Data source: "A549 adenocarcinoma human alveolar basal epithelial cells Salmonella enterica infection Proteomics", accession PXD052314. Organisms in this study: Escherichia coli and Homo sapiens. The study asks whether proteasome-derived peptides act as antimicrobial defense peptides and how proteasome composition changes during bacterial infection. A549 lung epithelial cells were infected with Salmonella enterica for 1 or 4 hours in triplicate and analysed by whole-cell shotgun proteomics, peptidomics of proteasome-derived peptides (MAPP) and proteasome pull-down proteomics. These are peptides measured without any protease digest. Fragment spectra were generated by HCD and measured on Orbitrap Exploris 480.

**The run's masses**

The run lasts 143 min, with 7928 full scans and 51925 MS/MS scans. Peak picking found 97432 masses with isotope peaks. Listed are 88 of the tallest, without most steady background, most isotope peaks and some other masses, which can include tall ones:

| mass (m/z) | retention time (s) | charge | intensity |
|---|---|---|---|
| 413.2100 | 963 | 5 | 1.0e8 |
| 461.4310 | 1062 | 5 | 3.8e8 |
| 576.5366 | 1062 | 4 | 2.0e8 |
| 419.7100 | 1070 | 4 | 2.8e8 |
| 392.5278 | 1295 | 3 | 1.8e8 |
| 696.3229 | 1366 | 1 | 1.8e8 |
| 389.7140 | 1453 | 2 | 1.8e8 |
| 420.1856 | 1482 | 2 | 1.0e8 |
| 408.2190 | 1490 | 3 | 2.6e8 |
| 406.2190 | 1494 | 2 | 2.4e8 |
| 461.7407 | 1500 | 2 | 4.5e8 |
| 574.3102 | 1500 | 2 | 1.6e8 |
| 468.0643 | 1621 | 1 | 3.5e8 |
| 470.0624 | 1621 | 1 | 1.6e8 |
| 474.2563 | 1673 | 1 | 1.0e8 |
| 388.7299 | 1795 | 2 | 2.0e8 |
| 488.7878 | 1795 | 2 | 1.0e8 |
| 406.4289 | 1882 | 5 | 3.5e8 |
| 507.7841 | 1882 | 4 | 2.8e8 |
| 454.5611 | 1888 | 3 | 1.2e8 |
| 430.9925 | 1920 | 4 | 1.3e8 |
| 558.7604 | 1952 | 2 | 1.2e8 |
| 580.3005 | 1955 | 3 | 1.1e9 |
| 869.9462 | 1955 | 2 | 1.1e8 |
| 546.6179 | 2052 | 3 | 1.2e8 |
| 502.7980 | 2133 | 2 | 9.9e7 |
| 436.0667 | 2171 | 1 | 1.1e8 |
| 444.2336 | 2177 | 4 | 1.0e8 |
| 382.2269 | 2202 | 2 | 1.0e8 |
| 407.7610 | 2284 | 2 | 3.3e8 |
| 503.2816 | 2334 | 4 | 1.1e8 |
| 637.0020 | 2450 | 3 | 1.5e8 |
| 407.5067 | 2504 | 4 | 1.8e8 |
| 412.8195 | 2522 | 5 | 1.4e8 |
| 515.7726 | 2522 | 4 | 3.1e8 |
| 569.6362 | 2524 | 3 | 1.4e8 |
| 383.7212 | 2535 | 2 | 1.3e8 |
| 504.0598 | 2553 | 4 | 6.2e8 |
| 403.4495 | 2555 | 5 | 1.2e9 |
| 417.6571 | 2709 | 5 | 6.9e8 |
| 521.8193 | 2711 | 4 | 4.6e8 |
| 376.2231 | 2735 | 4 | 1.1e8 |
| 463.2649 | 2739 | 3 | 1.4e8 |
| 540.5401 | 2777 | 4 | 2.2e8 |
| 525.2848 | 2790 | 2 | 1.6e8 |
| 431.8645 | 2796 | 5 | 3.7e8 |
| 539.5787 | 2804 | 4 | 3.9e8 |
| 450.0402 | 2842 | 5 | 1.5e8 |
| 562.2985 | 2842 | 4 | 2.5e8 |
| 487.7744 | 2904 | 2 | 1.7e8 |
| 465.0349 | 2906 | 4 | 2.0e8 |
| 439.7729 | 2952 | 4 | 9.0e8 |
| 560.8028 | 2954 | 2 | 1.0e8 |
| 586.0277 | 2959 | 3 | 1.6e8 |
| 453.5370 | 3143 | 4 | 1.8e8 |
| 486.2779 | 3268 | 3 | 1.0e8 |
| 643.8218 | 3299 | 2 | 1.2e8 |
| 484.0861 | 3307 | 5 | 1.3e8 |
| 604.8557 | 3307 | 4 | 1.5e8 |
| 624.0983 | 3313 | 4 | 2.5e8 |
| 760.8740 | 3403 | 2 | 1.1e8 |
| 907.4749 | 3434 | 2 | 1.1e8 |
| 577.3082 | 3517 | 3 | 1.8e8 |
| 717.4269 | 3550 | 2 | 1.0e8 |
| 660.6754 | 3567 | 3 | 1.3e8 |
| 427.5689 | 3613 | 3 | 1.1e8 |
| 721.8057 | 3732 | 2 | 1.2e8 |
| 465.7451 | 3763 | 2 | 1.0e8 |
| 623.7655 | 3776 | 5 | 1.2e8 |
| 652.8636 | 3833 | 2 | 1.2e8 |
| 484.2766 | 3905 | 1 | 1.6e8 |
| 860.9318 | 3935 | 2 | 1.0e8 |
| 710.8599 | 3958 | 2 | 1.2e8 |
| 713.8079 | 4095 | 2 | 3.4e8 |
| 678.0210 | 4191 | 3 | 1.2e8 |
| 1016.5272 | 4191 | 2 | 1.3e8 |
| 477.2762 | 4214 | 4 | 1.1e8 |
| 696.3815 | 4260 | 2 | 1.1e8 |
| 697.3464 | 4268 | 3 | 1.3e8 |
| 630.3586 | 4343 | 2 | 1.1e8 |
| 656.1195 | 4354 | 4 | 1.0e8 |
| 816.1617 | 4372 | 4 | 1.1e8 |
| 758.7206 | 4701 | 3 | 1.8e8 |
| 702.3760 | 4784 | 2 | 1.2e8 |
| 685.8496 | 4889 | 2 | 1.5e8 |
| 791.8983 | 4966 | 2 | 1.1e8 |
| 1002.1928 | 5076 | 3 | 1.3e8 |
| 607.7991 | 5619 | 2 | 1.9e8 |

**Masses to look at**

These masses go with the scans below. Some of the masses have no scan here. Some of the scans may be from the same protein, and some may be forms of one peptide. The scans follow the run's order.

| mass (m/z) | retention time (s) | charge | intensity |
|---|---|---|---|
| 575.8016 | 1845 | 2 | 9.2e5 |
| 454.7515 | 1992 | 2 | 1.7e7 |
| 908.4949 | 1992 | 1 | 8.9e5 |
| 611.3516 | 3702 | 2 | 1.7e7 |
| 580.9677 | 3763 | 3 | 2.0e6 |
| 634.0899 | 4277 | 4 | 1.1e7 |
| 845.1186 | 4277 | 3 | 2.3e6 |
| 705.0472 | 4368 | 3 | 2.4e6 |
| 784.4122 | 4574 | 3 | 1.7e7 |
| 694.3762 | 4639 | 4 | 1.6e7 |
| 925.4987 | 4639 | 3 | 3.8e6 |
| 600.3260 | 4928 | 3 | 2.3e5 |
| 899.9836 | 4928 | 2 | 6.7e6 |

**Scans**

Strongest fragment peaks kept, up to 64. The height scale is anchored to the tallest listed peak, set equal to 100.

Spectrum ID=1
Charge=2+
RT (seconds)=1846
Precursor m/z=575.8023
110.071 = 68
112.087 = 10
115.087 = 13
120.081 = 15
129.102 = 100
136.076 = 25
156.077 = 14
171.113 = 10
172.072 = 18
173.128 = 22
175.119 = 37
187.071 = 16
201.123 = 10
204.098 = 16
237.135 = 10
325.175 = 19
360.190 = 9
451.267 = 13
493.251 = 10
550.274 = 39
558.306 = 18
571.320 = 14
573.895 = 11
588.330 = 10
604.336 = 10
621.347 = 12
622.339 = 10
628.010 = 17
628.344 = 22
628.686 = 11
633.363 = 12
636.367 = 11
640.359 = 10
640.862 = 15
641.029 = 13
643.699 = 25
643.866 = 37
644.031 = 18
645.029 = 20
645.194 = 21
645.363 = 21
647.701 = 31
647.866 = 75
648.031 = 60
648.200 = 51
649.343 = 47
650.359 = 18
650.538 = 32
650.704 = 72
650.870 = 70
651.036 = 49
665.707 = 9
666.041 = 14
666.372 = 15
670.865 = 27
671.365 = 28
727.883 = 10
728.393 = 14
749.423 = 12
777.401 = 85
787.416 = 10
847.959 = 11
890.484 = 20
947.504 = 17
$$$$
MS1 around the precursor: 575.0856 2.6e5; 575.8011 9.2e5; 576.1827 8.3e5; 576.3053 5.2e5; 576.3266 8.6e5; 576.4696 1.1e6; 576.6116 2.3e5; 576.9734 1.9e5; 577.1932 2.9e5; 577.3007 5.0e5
Fragment assignments: 110.071 imm(H), 187.071 y2-17, 204.098 y2, 237.135 b2, 325.175 b7^2, 493.251 b5, 550.274 b6, 621.347 a7, 649.343 b7, 777.401 b8, 890.484 b9, 947.504 b10
Best candidate: HVGQAGVQIGNA (confidence 99%)
Source protein: Tubulin alpha-1B chain (TUBA1B, P68363) (or a close relative)

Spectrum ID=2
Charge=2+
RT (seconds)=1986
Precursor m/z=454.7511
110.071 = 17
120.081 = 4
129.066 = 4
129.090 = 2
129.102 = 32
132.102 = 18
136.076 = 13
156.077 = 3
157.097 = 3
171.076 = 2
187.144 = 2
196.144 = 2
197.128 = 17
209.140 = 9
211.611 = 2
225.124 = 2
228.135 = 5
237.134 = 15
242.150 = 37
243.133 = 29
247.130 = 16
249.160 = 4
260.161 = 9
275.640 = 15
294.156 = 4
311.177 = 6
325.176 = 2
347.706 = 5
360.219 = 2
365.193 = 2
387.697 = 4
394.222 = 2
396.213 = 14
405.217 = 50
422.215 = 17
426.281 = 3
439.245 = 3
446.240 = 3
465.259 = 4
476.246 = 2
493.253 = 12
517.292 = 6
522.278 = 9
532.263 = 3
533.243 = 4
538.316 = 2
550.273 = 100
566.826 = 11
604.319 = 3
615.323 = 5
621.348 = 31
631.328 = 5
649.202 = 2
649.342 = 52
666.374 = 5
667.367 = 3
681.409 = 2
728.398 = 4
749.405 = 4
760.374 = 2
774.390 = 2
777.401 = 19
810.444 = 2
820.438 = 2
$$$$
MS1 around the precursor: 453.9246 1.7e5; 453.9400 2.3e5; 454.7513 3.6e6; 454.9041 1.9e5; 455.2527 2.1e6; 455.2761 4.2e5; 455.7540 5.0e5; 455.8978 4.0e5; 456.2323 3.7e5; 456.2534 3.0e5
Against scan 1, this peptide measures about 242.10 Da lighter. Shared peaks include that scan's b2, b5, b6, b7, b7^2 and b8.
Fragment assignments: 110.071 imm(H), 129.066 int AG, 129.102 int VG-28, 132.102 y1, 157.097 int VG, 209.140 a2, 211.611 b4^2, 228.135 int VQ, 237.134 b2, 242.150 y2-18, 243.133 y2-17, 247.130 b5^2, 260.161 y2, 275.640 b6^2, 294.156 b3, 325.176 b7^2, 394.222 a4, 422.215 b4, 446.240 parent-17^2, 465.259 a5, 493.253 b5, 522.278 a6, 532.263 b6-18, 533.243 b6-17, 550.273 b6, 621.348 a7, 631.328 b7-18, 649.342 b7, 749.405 a8, 760.374 b8-17, 777.401 b8
Best candidate: HVGQAGVQI (confidence 99%)
Source protein: Tubulin alpha-1B chain (TUBA1B, P68363) (or a close relative)

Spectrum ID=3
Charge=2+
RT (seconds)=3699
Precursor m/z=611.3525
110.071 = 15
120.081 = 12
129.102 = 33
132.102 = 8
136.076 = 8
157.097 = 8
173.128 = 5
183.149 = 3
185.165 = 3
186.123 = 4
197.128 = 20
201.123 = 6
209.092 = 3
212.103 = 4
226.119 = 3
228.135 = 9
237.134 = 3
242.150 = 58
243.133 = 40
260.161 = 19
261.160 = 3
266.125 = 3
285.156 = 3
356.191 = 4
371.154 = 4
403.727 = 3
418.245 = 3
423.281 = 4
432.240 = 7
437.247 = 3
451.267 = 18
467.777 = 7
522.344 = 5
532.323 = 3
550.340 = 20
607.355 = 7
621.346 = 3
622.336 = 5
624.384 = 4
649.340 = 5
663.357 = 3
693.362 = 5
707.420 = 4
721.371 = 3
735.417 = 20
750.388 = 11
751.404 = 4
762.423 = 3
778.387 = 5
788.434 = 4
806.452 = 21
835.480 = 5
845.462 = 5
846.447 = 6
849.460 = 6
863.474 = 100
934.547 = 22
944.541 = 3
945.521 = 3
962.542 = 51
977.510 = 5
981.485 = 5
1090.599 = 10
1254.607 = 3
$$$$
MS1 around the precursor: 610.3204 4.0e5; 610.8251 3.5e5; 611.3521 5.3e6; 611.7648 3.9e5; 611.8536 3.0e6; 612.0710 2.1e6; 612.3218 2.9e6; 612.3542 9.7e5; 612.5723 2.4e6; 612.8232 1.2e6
Against scan 2, the neutral mass is about 313.20 Da heavier. Recurring here: scan 2's y1 and y2. Moved by the same mass, divided by the ion's charge: scan 2's b2 to 550.340 (b5 here), b3 to 607.355 (b6 here), b4 to 735.417 (b7 here), b5 to 806.452 (b8 here), b5^2 to 403.727 (b8^2 here).
Fragment assignments: 110.071 imm(H), 129.102 int VG-28, 132.102 y1, 157.097 int VG, 173.128 a2, 201.123 b2, 228.135 int VQ, 237.134 int HV, 242.150 y2-18, 243.133 y2-17, 260.161 y2, 285.156 int VGQ, 356.191 int VGQA, 403.727 b8^2, 432.240 b9^2, 451.267 b4, 532.323 b5-18, 550.340 b5, 607.355 b6, 707.420 a7, 735.417 b7, 788.434 b8-18, 806.452 b8, 835.480 a9, 845.462 b9-18, 846.447 b9-17, 863.474 b9, 934.547 a10, 944.541 b10-18, 945.521 b10-17, 962.542 b10, 1090.599 b11
Best candidate: ISIHVGQAGVQI (confidence 99%)
Source protein: Tubulin alpha-1B chain (TUBA1B, P68363) (or a close relative)

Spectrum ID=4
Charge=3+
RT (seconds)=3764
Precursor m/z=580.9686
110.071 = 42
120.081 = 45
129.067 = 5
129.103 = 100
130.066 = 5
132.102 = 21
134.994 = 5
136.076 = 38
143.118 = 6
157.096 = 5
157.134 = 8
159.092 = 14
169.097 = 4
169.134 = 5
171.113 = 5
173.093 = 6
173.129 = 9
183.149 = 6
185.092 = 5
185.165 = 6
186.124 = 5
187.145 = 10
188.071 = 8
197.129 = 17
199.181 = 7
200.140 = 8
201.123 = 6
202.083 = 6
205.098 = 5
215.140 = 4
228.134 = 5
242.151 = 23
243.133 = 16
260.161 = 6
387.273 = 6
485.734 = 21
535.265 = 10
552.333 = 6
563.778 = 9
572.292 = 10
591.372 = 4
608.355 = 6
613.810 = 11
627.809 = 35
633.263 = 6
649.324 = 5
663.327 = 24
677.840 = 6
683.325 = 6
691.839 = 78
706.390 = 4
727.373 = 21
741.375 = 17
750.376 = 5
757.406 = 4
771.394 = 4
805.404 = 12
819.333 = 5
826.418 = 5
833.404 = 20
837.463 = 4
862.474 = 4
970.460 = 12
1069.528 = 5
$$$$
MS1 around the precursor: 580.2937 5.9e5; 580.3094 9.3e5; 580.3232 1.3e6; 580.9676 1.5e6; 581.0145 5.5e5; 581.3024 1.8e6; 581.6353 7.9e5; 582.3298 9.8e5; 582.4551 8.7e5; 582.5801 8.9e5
Against scan 3, the neutral mass is about 519.19 Da heavier. The peaks in common include scan 3's y1 and y2. Moved by the same mass, divided by the ion's charge: scan 3's b4 to 970.460 (b8 here), b5 to 1069.528 (b9 here), b8^2 to 663.327 (b12^2 here), b9^2 to 691.839 (b13^2 here).
Fragment assignments: 110.071 imm(H), 129.067 int AG, 129.103 int VG-28, 132.102 y1, 157.096 int VG, 173.129 int IS-28, 200.140 int VQ-28, 201.123 int IS, 228.134 int VQ, 242.151 y2-18, 243.133 y2-17, 260.161 y2, 485.734 b8^2, 535.265 b9^2, 563.778 b10^2, 627.809 b11^2, 663.327 b12^2, 683.325 b13-17^2, 691.839 b13^2, 727.373 y14^2, 741.375 b14^2, 805.404 b15^2, 833.404 b7, 970.460 b8, 1069.528 b9
Best candidate: MRECISIHVGQAGVQI (confidence 99%)
Source protein: Tubulin alpha-1B chain (TUBA1B, P68363) (or a close relative)

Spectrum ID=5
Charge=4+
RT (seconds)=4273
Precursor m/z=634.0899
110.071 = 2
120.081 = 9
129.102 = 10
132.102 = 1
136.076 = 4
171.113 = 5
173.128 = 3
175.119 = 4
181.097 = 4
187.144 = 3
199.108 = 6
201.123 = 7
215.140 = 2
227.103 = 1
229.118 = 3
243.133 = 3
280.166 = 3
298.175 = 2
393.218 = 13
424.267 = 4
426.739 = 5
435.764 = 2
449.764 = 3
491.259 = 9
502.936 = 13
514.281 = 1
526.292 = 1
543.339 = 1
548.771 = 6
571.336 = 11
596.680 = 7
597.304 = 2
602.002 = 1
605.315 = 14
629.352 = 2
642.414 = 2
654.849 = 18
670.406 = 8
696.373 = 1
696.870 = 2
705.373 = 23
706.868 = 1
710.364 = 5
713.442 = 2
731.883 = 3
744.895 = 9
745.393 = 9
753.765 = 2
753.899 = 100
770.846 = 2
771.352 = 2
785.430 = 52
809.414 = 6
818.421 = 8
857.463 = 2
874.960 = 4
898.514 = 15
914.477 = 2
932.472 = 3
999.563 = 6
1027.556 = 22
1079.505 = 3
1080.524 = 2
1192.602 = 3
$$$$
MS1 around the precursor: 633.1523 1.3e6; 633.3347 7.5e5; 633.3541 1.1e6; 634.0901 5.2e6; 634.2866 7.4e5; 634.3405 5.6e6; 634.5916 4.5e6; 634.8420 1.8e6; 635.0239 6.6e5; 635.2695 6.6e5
Fragment assignments: 120.081 imm(F), 136.076 imm(Y), 171.113 int AV, 173.128 int TV-28, 175.119 y1, 181.097 int PT-18, 199.108 int PT, 201.123 int TV, 215.140 int LE-28, 227.103 int EP, 229.118 int DL, 243.133 int LE, 280.166 int PTV-18, 298.175 int PTV, 393.218 b7^2, 424.267 b4, 426.739 y7^2, 449.764 b8^2, 491.259 y8^2, 502.936 y13^3, 514.281 b9^2, 543.339 a5, 548.771 y9^2, 571.336 b5, 597.304 y5, 605.315 y10^2, 654.849 y11^2, 670.406 b6, 696.373 y12-18^2, 696.870 y12-18^2 M+1, 705.373 y12^2, 744.895 y13-18^2, 745.393 y13-17^2, 753.899 y13^2, 785.430 b7, 809.414 y14-18^2, 818.421 y14^2, 874.960 y15^2, 898.514 b8, 932.472 y16^2, 999.563 a9, 1027.556 b9, 1079.505 y9-17, 1192.602 y10-17
Best candidate: PRAVFVDLEPTVIDEVRTGTYR (confidence 99%)
Source protein: Tubulin alpha-1B chain (TUBA1B, P68363) (or a close relative)

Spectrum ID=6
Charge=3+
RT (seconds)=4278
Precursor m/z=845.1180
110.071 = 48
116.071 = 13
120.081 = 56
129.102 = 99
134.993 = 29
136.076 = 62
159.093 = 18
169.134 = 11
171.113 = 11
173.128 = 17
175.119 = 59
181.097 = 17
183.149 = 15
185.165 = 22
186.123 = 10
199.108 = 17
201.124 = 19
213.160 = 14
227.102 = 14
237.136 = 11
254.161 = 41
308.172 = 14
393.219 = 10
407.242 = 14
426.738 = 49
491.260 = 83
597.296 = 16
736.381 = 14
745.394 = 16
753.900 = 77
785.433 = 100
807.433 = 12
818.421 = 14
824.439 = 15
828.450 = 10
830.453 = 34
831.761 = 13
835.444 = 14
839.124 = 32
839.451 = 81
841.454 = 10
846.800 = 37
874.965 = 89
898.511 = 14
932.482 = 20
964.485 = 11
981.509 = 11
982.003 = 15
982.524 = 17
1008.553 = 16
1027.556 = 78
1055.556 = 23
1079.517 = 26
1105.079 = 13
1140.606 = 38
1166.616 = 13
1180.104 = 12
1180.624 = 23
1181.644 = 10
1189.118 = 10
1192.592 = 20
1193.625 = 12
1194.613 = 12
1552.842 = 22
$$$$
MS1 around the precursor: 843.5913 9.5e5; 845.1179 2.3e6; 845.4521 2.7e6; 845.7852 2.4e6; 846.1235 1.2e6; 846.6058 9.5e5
Same neutral mass as scan 5, at another charge and at about the same time. Recurring here: scan 5's y1, y5, y7^2, y8^2, y13^2, y14^2, y15^2 and y16^2.
Fragment assignments: 120.081 imm(F), 136.076 imm(Y), 171.113 int AV, 173.128 int TV-28, 175.119 y1, 181.097 int PT-18, 185.165 int VI-28, 199.108 int PT, 201.124 int TV, 213.160 int VI, 227.102 int EP, 237.136 b2-17, 254.161 b2, 308.172 b3-17, 393.219 b7^2, 407.242 b4-17, 426.738 y7^2, 491.260 y8^2, 597.296 y5, 736.381 y6-17, 745.394 y13-17^2, 753.900 y13^2, 785.433 b7, 818.421 y14^2, 835.444 y7-17, 839.124 parent-18^3, 839.451 parent-17^3, 841.454 b15^2, 874.965 y15^2, 898.511 b8, 932.482 y16^2, 964.485 y8-17, 981.509 y8, 982.003 y17^2, 1027.556 b9, 1055.556 y18^2, 1079.517 y9-17, 1105.079 y19^2, 1140.606 y20^2, 1180.104 b21^2, 1192.592 y10-17, 1552.842 b14
Best candidate: PRAVFVDLEPTVIDEVRTGTYR (confidence 99%)
Source protein: Tubulin alpha-1B chain (TUBA1B, P68363) (or a close relative)

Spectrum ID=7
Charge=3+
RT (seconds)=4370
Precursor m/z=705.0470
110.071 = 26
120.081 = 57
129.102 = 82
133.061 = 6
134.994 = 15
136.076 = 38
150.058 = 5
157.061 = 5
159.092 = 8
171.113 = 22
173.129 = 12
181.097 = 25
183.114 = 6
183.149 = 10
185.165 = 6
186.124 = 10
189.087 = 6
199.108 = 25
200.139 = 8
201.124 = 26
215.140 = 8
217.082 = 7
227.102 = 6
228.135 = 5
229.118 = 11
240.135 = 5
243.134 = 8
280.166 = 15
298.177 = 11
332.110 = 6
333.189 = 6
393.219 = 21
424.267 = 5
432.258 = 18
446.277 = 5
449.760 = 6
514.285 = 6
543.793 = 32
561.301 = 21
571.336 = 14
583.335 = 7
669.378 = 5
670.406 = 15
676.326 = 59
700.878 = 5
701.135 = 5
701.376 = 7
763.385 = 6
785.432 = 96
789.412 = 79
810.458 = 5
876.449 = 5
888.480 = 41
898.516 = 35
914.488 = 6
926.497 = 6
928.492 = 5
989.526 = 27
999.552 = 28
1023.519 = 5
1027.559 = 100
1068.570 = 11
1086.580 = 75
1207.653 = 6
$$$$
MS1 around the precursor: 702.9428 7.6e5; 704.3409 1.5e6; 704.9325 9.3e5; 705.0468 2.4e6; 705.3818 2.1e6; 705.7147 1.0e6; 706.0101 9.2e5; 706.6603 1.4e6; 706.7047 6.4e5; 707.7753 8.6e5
Against scan 5, this peptide measures about 420.21 Da lighter. Recurring here: that scan's b5, b6, b7, b7^2, b8, b8^2, b9 and b9^2. Moved by the same mass, divided by the ion's charge: that scan's y13^2 to 543.793 (y10^2 here).
Fragment assignments: 120.081 imm(F), 171.113 int AV, 173.129 int TV-28, 181.097 int PT-18, 183.114 int TV-18, 199.108 int PT, 201.124 int TV, 215.140 int LE-28, 227.102 int EP, 229.118 int DL, 243.134 int LE, 280.166 int PTV-18, 298.177 int PTV, 333.189 y3, 393.219 b7^2, 424.267 b4, 432.258 y4, 449.760 b8^2, 514.285 b9^2, 543.793 y10^2, 561.301 y5, 571.336 b5, 670.406 b6, 676.326 y6, 763.385 y14-17^2, 785.432 b7, 789.412 y7, 888.480 y8, 898.516 b8, 989.526 y9, 1027.559 b9, 1068.570 y10-18, 1086.580 y10, 1207.653 b11-18
Best candidate: PRAVFVDLEPTVIDEVRTG (confidence 99%)
Source protein: Tubulin alpha-1B chain (TUBA1B, P68363) (or a close relative)

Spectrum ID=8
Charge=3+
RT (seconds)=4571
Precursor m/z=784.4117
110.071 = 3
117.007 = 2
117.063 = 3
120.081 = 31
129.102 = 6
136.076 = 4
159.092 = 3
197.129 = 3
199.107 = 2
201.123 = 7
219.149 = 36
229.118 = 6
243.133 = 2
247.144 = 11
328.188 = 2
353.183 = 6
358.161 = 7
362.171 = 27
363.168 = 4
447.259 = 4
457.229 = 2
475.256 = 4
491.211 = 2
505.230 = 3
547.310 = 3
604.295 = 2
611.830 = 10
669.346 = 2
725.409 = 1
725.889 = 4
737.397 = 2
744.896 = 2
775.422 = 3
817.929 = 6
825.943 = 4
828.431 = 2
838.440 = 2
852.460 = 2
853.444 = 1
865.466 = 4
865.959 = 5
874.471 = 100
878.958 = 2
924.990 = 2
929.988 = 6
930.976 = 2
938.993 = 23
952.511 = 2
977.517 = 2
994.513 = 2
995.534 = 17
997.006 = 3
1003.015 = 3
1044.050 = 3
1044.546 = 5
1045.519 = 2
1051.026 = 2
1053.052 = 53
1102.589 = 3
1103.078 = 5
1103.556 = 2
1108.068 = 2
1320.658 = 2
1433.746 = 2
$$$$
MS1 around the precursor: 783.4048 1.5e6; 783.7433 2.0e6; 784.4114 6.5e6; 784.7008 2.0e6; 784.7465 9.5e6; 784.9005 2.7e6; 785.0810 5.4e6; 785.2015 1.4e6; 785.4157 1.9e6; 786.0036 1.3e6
Fragment assignments: 120.081 imm(F), 136.076 imm(Y), 199.107 int PT, 201.123 int TV, 219.149 a2, 229.118 int DL, 243.133 y2-17, 247.144 b2, 328.188 int VDL, 358.161 int DLE, 362.171 b3, 447.259 a4, 457.229 int VDLE, 475.256 b4, 547.310 y9^2, 604.295 b5, 611.830 y10^2, 669.346 y11^2, 725.889 y12^2, 737.397 y6, 775.422 y13^2, 825.943 y14^2, 838.440 y7, 865.466 y15-18^2, 865.959 y15-17^2, 874.471 y15^2, 929.988 y16-18^2, 938.993 y16^2, 977.517 y8-17, 995.534 y17^2, 1044.050 y18-18^2, 1044.546 y18-18^2 M+1, 1053.052 y18^2, 1102.589 y19^2, 1320.658 y11-17, 1433.746 y12-17
Best candidate: FVDLEPTVIDEVRTGTYRQL (confidence 99%)
Source protein: Tubulin alpha-1B chain (TUBA1B, P68363) (or a close relative)

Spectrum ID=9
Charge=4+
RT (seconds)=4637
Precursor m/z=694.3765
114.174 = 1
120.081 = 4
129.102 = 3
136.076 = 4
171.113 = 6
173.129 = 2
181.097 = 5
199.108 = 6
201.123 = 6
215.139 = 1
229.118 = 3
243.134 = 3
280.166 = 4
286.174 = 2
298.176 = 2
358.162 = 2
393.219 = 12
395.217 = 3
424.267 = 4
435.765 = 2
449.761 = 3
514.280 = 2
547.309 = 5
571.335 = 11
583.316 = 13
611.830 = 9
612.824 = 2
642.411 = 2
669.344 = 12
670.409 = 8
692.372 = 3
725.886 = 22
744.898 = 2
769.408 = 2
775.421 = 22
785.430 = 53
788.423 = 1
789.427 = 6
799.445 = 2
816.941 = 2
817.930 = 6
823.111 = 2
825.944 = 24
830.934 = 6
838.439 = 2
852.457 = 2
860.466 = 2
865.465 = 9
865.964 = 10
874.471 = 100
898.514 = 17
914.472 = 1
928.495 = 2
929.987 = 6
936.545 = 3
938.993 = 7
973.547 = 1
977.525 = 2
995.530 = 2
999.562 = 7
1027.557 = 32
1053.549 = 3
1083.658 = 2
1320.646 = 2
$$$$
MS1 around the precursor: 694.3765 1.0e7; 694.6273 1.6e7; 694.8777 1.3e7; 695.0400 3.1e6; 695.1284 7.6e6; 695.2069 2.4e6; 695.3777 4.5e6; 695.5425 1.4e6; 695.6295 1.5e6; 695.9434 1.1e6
Compared with scan 6, the neutral mass is about 241.14 Da heavier. Shared peaks include that scan's b7, b7^2, b8 and b9. Moved by the same mass, divided by the ion's charge: scan 6's y5 to 838.439 (y7 here), y7^2 to 547.309 (y9^2 here), y8^2 to 611.830 (y10^2 here), y13^2 to 874.471 (y15^2 here), y14^2 to 938.993 (y16^2 here).
Fragment assignments: 120.081 imm(F), 136.076 imm(Y), 171.113 int AV, 173.129 int TV-28, 181.097 int PT-18, 199.108 int PT, 201.123 int TV, 229.118 int DL, 243.134 y2-17, 280.166 int PTV-18, 286.174 b5^2, 298.176 int PTV, 358.162 int DLE, 393.219 b7^2, 424.267 b4, 449.761 b8^2, 514.280 b9^2, 547.309 y9^2, 571.335 b5, 583.316 y15^3, 611.830 y10^2, 642.411 a6, 669.344 y11^2, 670.409 b6, 725.886 y12^2, 775.421 y13^2, 785.430 b7, 816.941 y14-18^2, 825.944 y14^2, 838.439 y7, 865.465 y15-18^2, 865.964 y15-17^2, 874.471 y15^2, 898.514 b8, 929.987 y16-18^2, 938.993 y16^2, 977.525 y8-17, 995.530 y17^2, 999.562 a9, 1027.557 b9, 1320.646 y11-17
Best candidate: PRAVFVDLEPTVIDEVRTGTYRQL (confidence 99%)
Source protein: Tubulin alpha-1B chain (TUBA1B, P68363) (or a close relative)

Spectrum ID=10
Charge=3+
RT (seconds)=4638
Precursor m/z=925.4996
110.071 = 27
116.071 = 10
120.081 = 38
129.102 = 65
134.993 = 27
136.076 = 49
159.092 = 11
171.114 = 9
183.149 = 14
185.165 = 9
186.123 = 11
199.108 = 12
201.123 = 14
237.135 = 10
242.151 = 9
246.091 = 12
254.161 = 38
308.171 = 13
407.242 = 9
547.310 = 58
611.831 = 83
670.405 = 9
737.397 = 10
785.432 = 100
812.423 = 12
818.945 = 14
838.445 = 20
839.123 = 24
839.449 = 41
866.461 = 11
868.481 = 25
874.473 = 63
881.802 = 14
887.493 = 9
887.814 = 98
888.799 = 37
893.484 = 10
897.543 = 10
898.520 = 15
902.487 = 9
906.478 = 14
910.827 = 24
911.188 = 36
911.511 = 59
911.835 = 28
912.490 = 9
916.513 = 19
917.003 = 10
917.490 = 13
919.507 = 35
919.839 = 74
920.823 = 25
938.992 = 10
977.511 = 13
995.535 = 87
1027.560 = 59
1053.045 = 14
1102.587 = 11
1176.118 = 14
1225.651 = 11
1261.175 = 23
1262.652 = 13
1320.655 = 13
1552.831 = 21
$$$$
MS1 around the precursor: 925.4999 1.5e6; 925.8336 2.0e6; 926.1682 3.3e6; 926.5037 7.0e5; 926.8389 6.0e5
The same neutral mass as scan 9, in a different charge state and at about the same time. Recurring here: scan 9's b8, b9, y7, y9^2, y10^2, y15^2, y16^2 and y17^2.
Fragment assignments: 120.081 imm(F), 136.076 imm(Y), 171.114 int AV, 199.108 int PT, 201.123 int TV, 237.135 b2-17, 242.151 y2-18, 254.161 b2, 308.171 b3-17, 407.242 b4-17, 547.310 y9^2, 611.831 y10^2, 670.405 b6, 737.397 y6, 785.432 b7, 838.445 y7, 874.473 y15^2, 898.520 b8, 938.992 y16^2, 977.511 y8-17, 995.535 y17^2, 1027.560 b9, 1053.045 y18^2, 1102.587 y19^2, 1176.118 y20^2, 1225.651 b11, 1261.175 y22^2, 1320.655 y11-17, 1552.831 b14
Best candidate: PRAVFVDLEPTVIDEVRTGTYRQL (confidence 99%)
Source protein: Tubulin alpha-1B chain (TUBA1B, P68363) (or a close relative)

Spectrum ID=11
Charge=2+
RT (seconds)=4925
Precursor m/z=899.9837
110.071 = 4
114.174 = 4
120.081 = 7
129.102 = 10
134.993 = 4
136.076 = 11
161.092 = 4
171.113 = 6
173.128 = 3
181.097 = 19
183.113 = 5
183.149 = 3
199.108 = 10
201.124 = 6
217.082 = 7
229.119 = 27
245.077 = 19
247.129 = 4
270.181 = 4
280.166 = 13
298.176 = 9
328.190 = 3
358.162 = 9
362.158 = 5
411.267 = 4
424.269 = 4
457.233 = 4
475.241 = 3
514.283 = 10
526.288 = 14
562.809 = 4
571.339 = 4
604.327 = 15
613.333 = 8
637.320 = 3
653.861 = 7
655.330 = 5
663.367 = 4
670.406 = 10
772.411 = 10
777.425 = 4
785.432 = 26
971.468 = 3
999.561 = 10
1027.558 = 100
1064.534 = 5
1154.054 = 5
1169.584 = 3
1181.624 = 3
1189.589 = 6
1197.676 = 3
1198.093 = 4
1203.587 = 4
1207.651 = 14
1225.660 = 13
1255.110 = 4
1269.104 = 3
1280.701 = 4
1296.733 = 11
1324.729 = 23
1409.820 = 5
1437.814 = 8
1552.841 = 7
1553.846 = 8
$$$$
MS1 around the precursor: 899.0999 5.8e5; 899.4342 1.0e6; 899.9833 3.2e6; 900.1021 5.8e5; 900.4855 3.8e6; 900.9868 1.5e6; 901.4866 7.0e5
Compared with scan 7, this peptide measures about 314.17 Da lighter. Recurring here: scan 7's b4, b5, b6, b7, b9 and b9^2. Moved by the same mass: that scan's y5 to 247.129 (y2 here), y6 to 362.158 (y3 here), y7 to 475.241 (y4 here), y10 to 772.411 (y7 here).
Fragment assignments: 120.081 imm(F), 171.113 int AV, 173.128 int TV-28, 181.097 int PT-18, 183.113 int TV-18, 199.108 int PT, 201.124 int TV, 217.082 int DE-28, 229.119 y2-18, 245.077 int DE, 247.129 y2, 280.166 int PTV-18, 298.176 int PTV, 328.190 int VDL, 358.162 int DLE, 362.158 y3, 424.269 b4, 457.233 y4-18, 475.241 y4, 514.283 b9^2, 526.288 int PTVID, 562.809 b10^2, 571.339 b5, 604.327 b11-18^2, 613.333 b11^2, 653.861 b12-18^2, 655.330 int PTVIDE, 670.406 b6, 772.411 y7, 785.432 b7, 999.561 a9, 1027.558 b9, 1207.651 b11-18, 1225.660 b11, 1296.733 a12, 1324.729 b12, 1409.820 a13, 1437.814 b13, 1552.841 b14, 1553.846 b14 M+1
Best candidate: PRAVFVDLEPTVIDEV (confidence 99%)
Source protein: Tubulin alpha-1B chain (TUBA1B, P68363) (or a close relative)

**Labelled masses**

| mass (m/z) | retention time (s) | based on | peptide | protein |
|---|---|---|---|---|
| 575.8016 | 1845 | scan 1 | HVGQAGVQIGNA | TUBA1B (or a close relative) |
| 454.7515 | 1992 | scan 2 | HVGQAGVQI | TUBA1B (or a close relative) |
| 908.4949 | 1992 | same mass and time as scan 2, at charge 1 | HVGQAGVQI | TUBA1B (or a close relative) |
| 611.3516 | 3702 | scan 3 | ISIHVGQAGVQI | TUBA1B (or a close relative) |
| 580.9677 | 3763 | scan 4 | MRECISIHVGQAGVQI | TUBA1B (or a close relative) |
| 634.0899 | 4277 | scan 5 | PRAVFVDLEPTVIDEVRTGTYR | TUBA1B (or a close relative) |
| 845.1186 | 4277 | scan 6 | PRAVFVDLEPTVIDEVRTGTYR | TUBA1B (or a close relative) |
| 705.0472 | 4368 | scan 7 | PRAVFVDLEPTVIDEVRTG | TUBA1B (or a close relative) |
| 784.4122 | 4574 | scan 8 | FVDLEPTVIDEVRTGTYRQL | TUBA1B (or a close relative) |
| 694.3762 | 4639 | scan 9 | PRAVFVDLEPTVIDEVRTGTYRQL | TUBA1B (or a close relative) |
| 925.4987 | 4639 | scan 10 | PRAVFVDLEPTVIDEVRTGTYRQL | TUBA1B (or a close relative) |
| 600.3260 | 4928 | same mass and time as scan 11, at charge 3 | PRAVFVDLEPTVIDEV | TUBA1B (or a close relative) |
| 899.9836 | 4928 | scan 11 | PRAVFVDLEPTVIDEV | TUBA1B (or a close relative) |

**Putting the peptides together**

- Scans 1, 2, 3, 4, 5, 6, 7, 8, 9, 10 and 11: 9 peptides of Tubulin alpha-1B chain (TUBA1B, P68363). These scans cover residues 1-19 and 63-86 of its 451 residues. Each could also come from a close relative.